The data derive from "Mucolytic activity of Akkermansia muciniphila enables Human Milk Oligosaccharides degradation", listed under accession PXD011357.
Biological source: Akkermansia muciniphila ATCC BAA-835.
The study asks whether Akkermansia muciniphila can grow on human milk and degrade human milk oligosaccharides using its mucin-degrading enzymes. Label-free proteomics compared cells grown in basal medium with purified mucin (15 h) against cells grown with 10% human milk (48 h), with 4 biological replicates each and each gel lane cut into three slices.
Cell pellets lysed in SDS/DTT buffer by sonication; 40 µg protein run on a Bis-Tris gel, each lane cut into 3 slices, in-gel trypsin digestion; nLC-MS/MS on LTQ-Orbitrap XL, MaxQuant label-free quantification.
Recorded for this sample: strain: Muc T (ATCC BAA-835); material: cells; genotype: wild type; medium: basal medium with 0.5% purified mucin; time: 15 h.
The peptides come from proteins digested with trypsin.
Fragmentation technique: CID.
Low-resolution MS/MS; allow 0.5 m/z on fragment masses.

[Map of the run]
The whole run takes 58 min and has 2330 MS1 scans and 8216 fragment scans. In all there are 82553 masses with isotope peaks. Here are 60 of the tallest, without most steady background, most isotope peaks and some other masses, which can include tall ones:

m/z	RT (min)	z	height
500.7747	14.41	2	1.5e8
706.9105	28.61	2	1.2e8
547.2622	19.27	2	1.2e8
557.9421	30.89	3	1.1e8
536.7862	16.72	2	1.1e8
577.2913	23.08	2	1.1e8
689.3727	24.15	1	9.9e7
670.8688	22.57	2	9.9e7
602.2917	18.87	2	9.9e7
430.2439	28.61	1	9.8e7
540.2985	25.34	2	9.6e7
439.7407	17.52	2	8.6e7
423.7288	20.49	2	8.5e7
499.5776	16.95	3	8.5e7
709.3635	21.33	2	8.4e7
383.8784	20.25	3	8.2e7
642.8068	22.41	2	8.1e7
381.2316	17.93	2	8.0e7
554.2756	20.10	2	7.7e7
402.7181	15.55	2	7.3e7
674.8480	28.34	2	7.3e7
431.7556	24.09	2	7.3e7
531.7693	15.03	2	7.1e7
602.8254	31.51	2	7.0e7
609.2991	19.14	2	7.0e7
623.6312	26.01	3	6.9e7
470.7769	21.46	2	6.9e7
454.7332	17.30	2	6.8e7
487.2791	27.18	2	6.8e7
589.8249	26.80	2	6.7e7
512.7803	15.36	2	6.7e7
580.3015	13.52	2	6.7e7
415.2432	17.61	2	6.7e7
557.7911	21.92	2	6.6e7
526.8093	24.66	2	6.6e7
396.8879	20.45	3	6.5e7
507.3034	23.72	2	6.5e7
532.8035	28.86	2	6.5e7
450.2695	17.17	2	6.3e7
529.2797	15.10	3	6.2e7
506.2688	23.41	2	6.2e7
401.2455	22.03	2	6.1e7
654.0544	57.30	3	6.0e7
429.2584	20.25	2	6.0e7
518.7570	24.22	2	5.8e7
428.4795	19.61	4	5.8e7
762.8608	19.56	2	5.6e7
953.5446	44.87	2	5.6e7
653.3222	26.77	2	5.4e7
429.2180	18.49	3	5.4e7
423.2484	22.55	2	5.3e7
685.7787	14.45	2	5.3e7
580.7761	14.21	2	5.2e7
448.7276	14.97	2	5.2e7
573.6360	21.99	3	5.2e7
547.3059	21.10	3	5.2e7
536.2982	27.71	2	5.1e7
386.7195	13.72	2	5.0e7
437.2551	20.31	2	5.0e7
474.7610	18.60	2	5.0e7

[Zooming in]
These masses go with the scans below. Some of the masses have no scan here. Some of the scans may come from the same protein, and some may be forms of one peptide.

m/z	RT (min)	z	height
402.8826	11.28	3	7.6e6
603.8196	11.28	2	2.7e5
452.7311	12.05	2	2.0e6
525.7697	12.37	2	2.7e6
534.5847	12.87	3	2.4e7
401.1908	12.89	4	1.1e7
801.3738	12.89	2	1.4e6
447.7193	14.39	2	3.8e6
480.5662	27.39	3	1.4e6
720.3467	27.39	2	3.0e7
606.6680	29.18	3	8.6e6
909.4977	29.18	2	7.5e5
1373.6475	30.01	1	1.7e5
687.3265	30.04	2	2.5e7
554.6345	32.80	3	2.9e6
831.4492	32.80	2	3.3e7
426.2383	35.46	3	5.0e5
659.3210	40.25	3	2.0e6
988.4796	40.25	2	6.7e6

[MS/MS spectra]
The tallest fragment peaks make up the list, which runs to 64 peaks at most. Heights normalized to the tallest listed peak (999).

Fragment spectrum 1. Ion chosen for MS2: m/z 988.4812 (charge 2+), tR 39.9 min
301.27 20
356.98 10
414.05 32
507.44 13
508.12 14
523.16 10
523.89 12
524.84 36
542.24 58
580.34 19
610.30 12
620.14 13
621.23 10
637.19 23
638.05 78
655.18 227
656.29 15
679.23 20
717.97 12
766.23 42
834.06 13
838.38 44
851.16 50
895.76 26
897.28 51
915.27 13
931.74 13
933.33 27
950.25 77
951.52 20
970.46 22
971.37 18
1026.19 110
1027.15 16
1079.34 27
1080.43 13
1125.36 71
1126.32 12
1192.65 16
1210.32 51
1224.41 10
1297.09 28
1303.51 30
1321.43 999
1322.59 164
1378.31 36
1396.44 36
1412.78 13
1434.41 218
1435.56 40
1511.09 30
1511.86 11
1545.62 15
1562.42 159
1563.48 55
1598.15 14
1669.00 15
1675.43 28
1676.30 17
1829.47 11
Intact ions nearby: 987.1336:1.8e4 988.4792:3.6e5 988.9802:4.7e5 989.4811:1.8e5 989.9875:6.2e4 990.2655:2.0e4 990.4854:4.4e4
Peptide: NADIQLPVVEMSVDSAC[+57.0215]K
Est. probability: 0.99
Not ruled out: n/a
Peaks accounted for: y12 (1321.43) | b6 (655.18) | y13 (1434.41) | y12 isotope (1322.59) | y14 (1562.42) | y9 (1026.19) | b6-NH3 (638.05) | b9 (950.25) | y10 (1125.36) | b5 (542.24) | y14 isotope (1563.48) | y8 (897.28) | b11 (1210.32) | b8 (851.16) | y15++ (838.38) | y7 (766.23) | y13 isotope (1435.56) | b5-NH3 (524.84) | b13-H2O (1378.31) | b13 (1396.44) | b4 (414.05) | y12-H2O (1303.51) | y15 (1675.43) | b10 (1079.34) | b9-NH3 (933.33) | y16++ (895.76) | b6-H2O (637.19) | y15 isotope (1676.30) | y9 isotope (1027.15) | b6 isotope (656.29) | b10 isotope (1080.43) | y10 isotope (1126.32)

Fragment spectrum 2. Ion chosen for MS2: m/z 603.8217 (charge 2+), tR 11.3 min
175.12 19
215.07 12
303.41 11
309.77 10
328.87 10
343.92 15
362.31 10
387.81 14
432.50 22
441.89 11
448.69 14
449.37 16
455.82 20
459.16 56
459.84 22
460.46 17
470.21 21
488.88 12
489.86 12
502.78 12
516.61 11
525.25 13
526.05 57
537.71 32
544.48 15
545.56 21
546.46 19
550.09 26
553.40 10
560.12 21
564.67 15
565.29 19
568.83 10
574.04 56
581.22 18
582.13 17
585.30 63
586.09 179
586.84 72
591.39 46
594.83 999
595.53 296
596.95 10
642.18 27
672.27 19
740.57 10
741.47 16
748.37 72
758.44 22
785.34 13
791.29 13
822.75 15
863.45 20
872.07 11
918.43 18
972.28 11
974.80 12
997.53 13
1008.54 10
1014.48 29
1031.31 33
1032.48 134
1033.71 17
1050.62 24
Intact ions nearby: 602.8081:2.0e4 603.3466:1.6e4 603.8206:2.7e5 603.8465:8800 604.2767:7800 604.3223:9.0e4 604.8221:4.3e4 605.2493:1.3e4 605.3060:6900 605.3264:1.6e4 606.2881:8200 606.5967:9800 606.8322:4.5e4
Peptide: RYELADQRR
Est. probability: 0.90
Not ruled out: n/a
Peaks accounted for: parent-H2O++ (594.83) | b8 (1032.48) | b6 (748.37) | y8++ (526.05) | y3 (459.16) | b8-H2O (1014.48) | y8 (1050.62) | y6 (758.44)

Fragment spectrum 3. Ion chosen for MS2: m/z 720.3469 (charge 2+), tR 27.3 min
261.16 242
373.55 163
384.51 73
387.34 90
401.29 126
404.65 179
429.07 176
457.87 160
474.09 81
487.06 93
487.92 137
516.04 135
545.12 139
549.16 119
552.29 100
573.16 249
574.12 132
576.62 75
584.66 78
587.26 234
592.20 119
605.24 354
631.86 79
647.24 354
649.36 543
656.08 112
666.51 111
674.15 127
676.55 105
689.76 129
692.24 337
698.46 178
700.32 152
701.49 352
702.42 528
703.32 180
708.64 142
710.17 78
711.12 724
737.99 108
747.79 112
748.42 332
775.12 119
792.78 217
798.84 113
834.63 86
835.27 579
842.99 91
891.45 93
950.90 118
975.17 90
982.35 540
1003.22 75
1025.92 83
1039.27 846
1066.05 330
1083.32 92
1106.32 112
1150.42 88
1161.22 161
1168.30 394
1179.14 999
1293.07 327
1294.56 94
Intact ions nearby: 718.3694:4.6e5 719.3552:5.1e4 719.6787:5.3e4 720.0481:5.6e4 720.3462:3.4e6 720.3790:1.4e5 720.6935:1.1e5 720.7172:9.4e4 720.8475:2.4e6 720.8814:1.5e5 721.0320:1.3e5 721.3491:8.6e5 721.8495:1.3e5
Peptide: AAEEGFSTC[+57.0215]LINK
Est. probability: 0.99
Not ruled out: n/a
Peaks accounted for: y9 (1039.27) | parent-H2O++ (711.12) | y7 (835.27) | y11++ (649.36) | y8 (982.35) | y10 (1168.30) | b6 (605.24) | y5 (647.24) | b7 (692.24) | y6 (748.42) | y2 (261.16) | b5 (457.87) | b7-H2O (674.15) | b8-H2O (775.12) | y4 (487.06) | y10-H2O (1150.42) | y10++ (584.66)

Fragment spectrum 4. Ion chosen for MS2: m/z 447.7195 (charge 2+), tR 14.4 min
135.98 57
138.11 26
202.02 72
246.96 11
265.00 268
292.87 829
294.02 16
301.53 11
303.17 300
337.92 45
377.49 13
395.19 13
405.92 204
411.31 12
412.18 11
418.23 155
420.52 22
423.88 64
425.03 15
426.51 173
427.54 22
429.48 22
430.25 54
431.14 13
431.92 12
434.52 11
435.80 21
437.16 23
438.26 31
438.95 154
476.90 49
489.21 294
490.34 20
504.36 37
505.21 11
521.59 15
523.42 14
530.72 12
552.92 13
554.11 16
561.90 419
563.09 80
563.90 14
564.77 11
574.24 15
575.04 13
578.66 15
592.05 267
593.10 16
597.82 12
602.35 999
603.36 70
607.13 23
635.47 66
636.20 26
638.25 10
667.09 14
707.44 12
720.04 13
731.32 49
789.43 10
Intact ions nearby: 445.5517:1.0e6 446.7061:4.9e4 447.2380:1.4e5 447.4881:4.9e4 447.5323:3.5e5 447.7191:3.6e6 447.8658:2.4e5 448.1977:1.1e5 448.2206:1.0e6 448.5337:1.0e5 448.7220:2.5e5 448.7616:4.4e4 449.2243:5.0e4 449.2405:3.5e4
Peptide: YELADQR
Est. probability: 0.99
Not ruled out: n/a
Peaks accounted for: y5 (602.35) | b2 (292.87) | y2 (303.17) | y4 (489.21) | a2 (265.00) | b5 (592.05) | b3 (405.92) | y3 (418.23) | parent-H2O++ (438.95) | y5 isotope (603.36) | y6 (731.32) | y4 isotope (490.34) | b5 isotope (593.10)

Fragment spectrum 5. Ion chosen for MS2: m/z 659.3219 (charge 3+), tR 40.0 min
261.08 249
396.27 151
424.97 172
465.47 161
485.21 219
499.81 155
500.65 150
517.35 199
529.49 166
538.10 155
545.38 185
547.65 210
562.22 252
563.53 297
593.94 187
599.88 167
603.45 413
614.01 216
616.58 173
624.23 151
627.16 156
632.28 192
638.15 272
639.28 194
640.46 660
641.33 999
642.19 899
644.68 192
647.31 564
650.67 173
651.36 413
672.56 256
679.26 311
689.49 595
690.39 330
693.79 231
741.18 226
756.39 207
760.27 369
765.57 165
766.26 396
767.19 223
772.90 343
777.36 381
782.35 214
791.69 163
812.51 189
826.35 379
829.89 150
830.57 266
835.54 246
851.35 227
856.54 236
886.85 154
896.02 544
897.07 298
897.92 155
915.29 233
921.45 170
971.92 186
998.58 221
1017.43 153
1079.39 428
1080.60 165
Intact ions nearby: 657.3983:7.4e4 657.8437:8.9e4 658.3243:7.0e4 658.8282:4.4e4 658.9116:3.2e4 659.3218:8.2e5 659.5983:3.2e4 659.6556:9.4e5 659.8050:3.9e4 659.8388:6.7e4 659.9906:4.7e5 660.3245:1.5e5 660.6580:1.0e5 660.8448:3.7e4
The same neutral mass as scan 1, in a different charge state and at about the same time. The peaks in common include scan 1's b8, b10, y7 and y16++.
Peptide: NADIQLPVVEMSVDSAC[+57.0215]K
Est. probability: 0.90
Not ruled out: n/a
Peaks accounted for: b12-H2O++ (640.46) | y16++ (896.02) | b10 (1079.39) | y7 (766.26) | b16-H2O++ (826.35) | y6 (679.26) | y10++ (563.53) | b6-NH3 (638.15) | b16++ (835.54) | b17++ (915.29) | b8 (851.35) | y7 isotope (767.19) | b14++ (756.39)

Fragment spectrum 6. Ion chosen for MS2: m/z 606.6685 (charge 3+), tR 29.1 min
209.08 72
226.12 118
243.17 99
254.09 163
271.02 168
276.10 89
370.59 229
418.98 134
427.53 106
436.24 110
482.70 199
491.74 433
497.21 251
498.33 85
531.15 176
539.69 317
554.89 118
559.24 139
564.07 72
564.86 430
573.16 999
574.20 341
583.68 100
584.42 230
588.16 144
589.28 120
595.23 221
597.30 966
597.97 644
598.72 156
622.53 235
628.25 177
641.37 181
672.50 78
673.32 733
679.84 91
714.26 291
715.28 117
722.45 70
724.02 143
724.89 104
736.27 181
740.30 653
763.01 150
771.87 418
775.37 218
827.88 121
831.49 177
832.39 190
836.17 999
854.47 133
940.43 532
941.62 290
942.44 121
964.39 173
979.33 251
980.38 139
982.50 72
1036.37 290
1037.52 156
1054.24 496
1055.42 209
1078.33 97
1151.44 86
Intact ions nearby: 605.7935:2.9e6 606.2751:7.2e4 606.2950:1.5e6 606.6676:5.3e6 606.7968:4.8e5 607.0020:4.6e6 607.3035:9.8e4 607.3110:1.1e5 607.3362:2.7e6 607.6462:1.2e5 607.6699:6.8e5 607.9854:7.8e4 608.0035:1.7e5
Peptide: RQSIVGVNQYVNLAEK
Est. probability: 0.99
Not ruled out: n/a
Peaks accounted for: b10++ (573.16) | b15++ or y7 (836.17) | y6 (673.32) | b7 (740.30) | b9++ (491.74) | b14++ (771.87) | y5 (574.20) | y9++ (539.69) | b7++ (370.59) | y8++ or b9-H2O++ (482.70) | b6 (641.37) | b13++ (736.27) | y15++ (831.49) | y8 (964.39) | b14-H2O++ (763.01) | y13++ (724.02) | b8 (854.47) | b8++ (427.53) | b4++ (243.17) | y9 (1078.33) | b12++ (679.84) | y2 (276.10) | b9 (982.50) | b10-H2O++ (564.07) | b7-H2O (722.45)

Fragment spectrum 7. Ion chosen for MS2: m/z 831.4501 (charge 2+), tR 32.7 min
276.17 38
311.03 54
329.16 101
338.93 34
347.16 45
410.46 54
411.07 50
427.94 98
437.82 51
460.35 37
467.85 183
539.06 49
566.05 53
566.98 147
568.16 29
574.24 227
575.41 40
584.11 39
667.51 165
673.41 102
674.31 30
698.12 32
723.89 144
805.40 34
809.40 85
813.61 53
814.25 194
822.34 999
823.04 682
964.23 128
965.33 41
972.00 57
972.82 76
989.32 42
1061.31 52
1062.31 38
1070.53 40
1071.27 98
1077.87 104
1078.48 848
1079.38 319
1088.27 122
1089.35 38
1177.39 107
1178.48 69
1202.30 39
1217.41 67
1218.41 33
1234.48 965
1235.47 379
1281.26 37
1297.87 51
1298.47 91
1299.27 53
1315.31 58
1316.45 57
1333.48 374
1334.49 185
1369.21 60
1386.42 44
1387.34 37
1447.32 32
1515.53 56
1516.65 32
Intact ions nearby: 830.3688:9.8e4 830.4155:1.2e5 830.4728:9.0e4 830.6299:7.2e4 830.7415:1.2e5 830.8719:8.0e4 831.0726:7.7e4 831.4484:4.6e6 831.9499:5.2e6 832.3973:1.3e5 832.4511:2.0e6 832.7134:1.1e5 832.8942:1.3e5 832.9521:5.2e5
Relative to scan 6, the neutral mass is about 156.10 Da lighter. Recurring here: scan 6's y2, y5, y6, y8, y9 and y13++. Moved by the same mass: scan 6's b7 to 584.11 (b6 here), b8 to 698.12 (b7 here).
Peptide: QSIVGVNQYVNLAEK
Est. probability: 0.99
Not ruled out: n/a
Peaks accounted for: parent-H2O++ (822.34) | y11 (1234.48) | y9 (1078.48) | y11 isotope (1235.47) | y12 (1333.48) | y9 isotope (1079.38) | y5 (574.24) | y12 isotope (1334.49) | b5-NH3 (467.85) | y12++ (667.51) | b6-NH3 (566.98) | y13++ (723.89) | y8 (964.23) | b10 (1088.27) | y10 (1177.39) | y6 (673.41) | b3 (329.16) | b4 (427.94) | b10-NH3 (1071.27) | b12-NH3 (1298.47) | b8-NH3 (809.40) | y10 isotope (1178.48) | y11-NH3 (1217.41) | b3-H2O (311.03) | b6-H2O (566.05) | y9-NH3 (1061.31) | b4-NH3 (411.07) | y3 (347.16) | b13 (1386.42) | b9 (989.32) | y8 isotope (965.33) | y5 isotope (575.41) | b10-H2O (1070.53) | b6 (584.11) | b11 (1202.30) | b10 isotope (1089.35) | y9-NH3 isotope (1062.31) | y2 (276.17) | b13 isotope (1387.34) | y11-NH3 isotope (1218.41) | b7 (698.12) | y6 isotope (674.31) | b6-NH3 isotope (568.16)

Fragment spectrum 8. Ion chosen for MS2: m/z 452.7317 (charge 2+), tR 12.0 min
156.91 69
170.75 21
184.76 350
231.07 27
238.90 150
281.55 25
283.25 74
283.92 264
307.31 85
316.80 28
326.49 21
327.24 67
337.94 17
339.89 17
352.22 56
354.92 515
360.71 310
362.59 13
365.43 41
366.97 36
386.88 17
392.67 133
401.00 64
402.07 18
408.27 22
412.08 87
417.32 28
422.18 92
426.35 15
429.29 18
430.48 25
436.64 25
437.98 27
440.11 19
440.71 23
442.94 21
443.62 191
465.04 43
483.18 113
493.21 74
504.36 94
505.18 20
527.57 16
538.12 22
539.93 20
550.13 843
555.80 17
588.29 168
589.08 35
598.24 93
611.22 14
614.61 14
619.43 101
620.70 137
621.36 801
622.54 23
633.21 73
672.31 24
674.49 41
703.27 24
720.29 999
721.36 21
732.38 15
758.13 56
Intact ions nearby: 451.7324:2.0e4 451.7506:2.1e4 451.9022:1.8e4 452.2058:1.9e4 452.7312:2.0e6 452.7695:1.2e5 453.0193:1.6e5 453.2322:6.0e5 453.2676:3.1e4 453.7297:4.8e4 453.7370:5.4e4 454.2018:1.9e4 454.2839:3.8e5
Peptide: ALVAGADC[+57.0215]K
Est. probability: 0.99
Not ruled out: n/a
Peaks accounted for: y7 (720.29) | y5 (550.13) | y6 (621.36) | b4 (354.92) | b2 (184.76) | y7++ (360.71) | b3 (283.92) | parent-H2O++ (443.62) | b6 (483.18) | b7 (598.24) | y3 (422.18) | b5 (412.08) | y2 (307.31) | y4 (493.21) | a2 (156.91) | b8 (758.13) | y7-NH3 (703.27) | y6 isotope (622.54) | y7 isotope (721.36)

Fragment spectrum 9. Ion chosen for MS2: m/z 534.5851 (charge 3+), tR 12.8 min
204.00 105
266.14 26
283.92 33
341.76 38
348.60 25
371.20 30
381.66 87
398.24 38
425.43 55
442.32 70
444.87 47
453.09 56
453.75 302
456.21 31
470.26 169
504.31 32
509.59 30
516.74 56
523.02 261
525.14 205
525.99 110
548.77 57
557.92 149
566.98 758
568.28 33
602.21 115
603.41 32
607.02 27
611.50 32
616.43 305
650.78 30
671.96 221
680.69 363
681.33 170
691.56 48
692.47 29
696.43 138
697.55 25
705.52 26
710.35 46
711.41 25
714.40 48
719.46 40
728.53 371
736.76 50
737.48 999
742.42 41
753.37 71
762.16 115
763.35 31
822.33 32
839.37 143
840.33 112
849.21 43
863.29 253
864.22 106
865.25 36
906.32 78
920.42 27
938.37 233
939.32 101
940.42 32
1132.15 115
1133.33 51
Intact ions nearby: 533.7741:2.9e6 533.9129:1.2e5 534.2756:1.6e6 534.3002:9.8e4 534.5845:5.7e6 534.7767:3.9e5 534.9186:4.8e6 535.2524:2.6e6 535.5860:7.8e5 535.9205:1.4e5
Peptide: KLEVPEGSC[+57.0215]C[+57.0215]SAHK
Est. probability: 0.99
Not ruled out: n/a
Peaks accounted for: y13++ (737.48) | y10++ (566.98) | b13++ (728.53) | y12++ (680.69) | y11++ (616.43) | y8++ (453.75) | y12-H2O++ (671.96) | b4 (470.26) | b6 (696.43) | y5 (602.21) | y6 (762.16) | y10 (1132.15) | y6++ (381.66) | y8 (906.32) | b7 (753.37) | y10 isotope (1133.33) | y7 (849.21) | b8-H2O (822.33) | y6 isotope (763.35) | b3 (371.20) | y2-H2O (266.14) | b6 isotope (697.55)

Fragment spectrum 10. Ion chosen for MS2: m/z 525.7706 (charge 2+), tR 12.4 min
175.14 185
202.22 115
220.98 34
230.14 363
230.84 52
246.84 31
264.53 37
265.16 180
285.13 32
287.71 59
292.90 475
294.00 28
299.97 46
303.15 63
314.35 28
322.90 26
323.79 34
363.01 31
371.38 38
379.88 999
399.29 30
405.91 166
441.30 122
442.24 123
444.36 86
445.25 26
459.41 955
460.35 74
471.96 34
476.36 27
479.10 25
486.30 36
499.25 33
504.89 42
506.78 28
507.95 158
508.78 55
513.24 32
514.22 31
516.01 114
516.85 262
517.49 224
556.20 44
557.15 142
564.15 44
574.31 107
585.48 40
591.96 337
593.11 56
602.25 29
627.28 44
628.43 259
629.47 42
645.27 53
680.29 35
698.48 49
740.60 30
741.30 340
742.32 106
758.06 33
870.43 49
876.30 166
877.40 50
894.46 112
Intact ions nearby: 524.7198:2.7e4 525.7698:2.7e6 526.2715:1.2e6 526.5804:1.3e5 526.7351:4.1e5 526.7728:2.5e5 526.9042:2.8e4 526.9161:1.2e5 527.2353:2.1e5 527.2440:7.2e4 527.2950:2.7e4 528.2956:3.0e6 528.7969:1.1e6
Against scan 4, the neutral mass is about 156.10 Da heavier. Recurring here: scan 4's b2, b3 and b5. Moved by the same mass: that scan's y2 to 459.41 (y3 here), y3 to 574.31 (y4 here), y4 to 645.27 (y5 here).
Peptide: YELADQRR
Est. probability: 0.99
Not ruled out: n/a
Peaks accounted for: y6++ (379.88) | y3 (459.41) | b2 (292.90) | y6-NH3 (741.30) | b5 (591.96) | parent-H2O++ (516.85) | parent-NH3++ (517.49) | y1 (175.14) | a2 (265.16) | b3 (405.91) | b7 (876.30) | y4-NH3 (557.15) | y3-NH3 (442.24) | y3-H2O (441.30) | y4 (574.31) | y6-NH3 isotope (742.32) | y7++ (444.36) | y3 isotope (460.35) | b5 isotope (593.11) | y5 (645.27) | b7 isotope (877.40) | y7-NH3 (870.43) | y5-H2O (627.28) | y4-H2O (556.20)

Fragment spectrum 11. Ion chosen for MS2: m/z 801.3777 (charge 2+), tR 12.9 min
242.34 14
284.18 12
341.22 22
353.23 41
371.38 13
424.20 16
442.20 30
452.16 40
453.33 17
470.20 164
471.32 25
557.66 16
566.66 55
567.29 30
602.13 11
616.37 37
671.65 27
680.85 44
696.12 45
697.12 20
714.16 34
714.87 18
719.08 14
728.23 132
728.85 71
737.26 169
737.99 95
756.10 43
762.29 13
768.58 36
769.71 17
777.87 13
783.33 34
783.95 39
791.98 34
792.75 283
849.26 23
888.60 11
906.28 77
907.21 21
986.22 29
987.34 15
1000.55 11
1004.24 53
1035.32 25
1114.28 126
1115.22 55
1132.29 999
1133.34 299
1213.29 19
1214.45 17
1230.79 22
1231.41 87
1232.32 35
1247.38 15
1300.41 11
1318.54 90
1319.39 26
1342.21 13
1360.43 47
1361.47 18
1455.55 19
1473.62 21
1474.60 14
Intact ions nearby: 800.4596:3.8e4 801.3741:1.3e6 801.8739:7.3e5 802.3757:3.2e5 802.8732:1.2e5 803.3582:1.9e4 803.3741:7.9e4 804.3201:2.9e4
The same neutral mass as scan 9, in a different charge state and at about the same time. Recurring here: that scan's y5, y7, y8, y10, y10++, y11++, y12++ and y13++.
Peptide: KLEVPEGSC[+57.0215]C[+57.0215]SAHK
Est. probability: 0.99
Not ruled out: n/a
Peaks accounted for: y10 (1132.29) | y10 isotope (1133.34) | y13++ (737.26) | b4 (470.20) | b13++ or y13-H2O++ (728.23) | y10-H2O (1114.28) | b12 (1318.54) | y11 (1231.41) | y8 (906.28) | y10++ (566.66) | y10-H2O isotope (1115.22) | y12 (1360.43) | y12++ (680.85) | b3-H2O (353.23) | b4-H2O (452.16) | y11++ (616.37) | y11 isotope (1232.32) | b5 (567.29) | y12-H2O++ (671.65) | b12 isotope (1319.39) | b4 isotope (471.32) | y9 (1035.32) | y7 (849.26) | y13 (1473.62) | y8 isotope (907.21) | y12 isotope (1361.47) | b4-H2O isotope (453.33) | y13 isotope (1474.60) | y5 (602.13)

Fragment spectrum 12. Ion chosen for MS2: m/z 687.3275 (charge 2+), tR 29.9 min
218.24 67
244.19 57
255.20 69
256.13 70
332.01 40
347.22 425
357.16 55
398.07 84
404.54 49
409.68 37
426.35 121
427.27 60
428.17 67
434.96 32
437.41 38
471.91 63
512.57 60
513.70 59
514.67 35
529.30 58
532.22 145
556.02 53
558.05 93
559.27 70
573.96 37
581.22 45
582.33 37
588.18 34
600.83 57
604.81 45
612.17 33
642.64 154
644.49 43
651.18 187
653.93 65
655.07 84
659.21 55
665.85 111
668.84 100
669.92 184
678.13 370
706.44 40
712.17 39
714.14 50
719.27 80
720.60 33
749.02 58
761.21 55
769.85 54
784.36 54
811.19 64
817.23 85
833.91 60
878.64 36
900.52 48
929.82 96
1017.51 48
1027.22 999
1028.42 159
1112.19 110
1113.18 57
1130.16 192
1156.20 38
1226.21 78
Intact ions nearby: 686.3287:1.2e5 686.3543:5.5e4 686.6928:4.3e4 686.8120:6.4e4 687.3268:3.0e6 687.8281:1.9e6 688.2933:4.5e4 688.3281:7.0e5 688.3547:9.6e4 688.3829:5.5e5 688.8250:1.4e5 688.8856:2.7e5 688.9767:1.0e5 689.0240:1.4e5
Peptide: C[+57.0215]GEPLEMEALPK
Est. probability: 0.99
Not ruled out: n/a
Peaks accounted for: y9 (1027.22) | b3 (347.22) | parent-H2O++ (678.13) | b10 (1130.16) | y9 isotope (1028.42) | b10-H2O (1112.19) | b7 or y7 (817.23) | y4 (428.17) | b10-H2O isotope (1113.18) | y2 (244.19) | y3 (357.16)

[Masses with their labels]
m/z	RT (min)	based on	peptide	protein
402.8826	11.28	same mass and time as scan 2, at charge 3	RYELADQRR	Methylmalonyl-CoA mutase (B2UNS9)
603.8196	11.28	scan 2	RYELADQRR	Methylmalonyl-CoA mutase (B2UNS9)
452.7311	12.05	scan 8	ALVAGADC[+57.0215]K	Methylmalonyl-CoA mutase (B2UNS9)
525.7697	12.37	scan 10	YELADQRR	Methylmalonyl-CoA mutase (B2UNS9)
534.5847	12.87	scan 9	KLEVPEGSC[+57.0215]C[+57.0215]SAHK	Methylmalonyl-CoA mutase (B2UNS9)
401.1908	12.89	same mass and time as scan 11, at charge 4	KLEVPEGSC[+57.0215]C[+57.0215]SAHK	Methylmalonyl-CoA mutase (B2UNS9)
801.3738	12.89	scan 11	KLEVPEGSC[+57.0215]C[+57.0215]SAHK	Methylmalonyl-CoA mutase (B2UNS9)
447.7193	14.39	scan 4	YELADQR	Methylmalonyl-CoA mutase (B2UNS9)
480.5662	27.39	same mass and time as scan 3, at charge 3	AAEEGFSTC[+57.0215]LINK	Methylmalonyl-CoA mutase (B2UNS9)
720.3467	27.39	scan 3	AAEEGFSTC[+57.0215]LINK	Methylmalonyl-CoA mutase (B2UNS9)
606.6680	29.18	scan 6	RQSIVGVNQYVNLAEK	Methylmalonyl-CoA mutase (B2UNS9)
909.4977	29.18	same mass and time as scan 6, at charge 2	RQSIVGVNQYVNLAEK	Methylmalonyl-CoA mutase (B2UNS9)
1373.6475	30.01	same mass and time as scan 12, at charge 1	C[+57.0215]GEPLEMEALPK	Methylmalonyl-CoA mutase (B2UNS9)
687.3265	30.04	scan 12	C[+57.0215]GEPLEMEALPK	Methylmalonyl-CoA mutase (B2UNS9)
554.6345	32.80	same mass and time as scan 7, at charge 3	QSIVGVNQYVNLAEK	Methylmalonyl-CoA mutase (B2UNS9)
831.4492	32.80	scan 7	QSIVGVNQYVNLAEK	Methylmalonyl-CoA mutase (B2UNS9)
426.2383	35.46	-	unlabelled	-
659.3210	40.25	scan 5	NADIQLPVVEMSVDSAC[+57.0215]K	Methylmalonyl-CoA mutase (B2UNS9)
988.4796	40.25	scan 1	NADIQLPVVEMSVDSAC[+57.0215]K	Methylmalonyl-CoA mutase (B2UNS9)

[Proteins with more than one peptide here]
- Scans 1, 2, 3, 4, 5, 6, 7, 8, 9, 10, 11 and 12: 10 peptides of Methylmalonyl-CoA mutase (Amuc_1984, B2UNS9). These scans cover residues 439-476 and 483-534 of its 684 residues.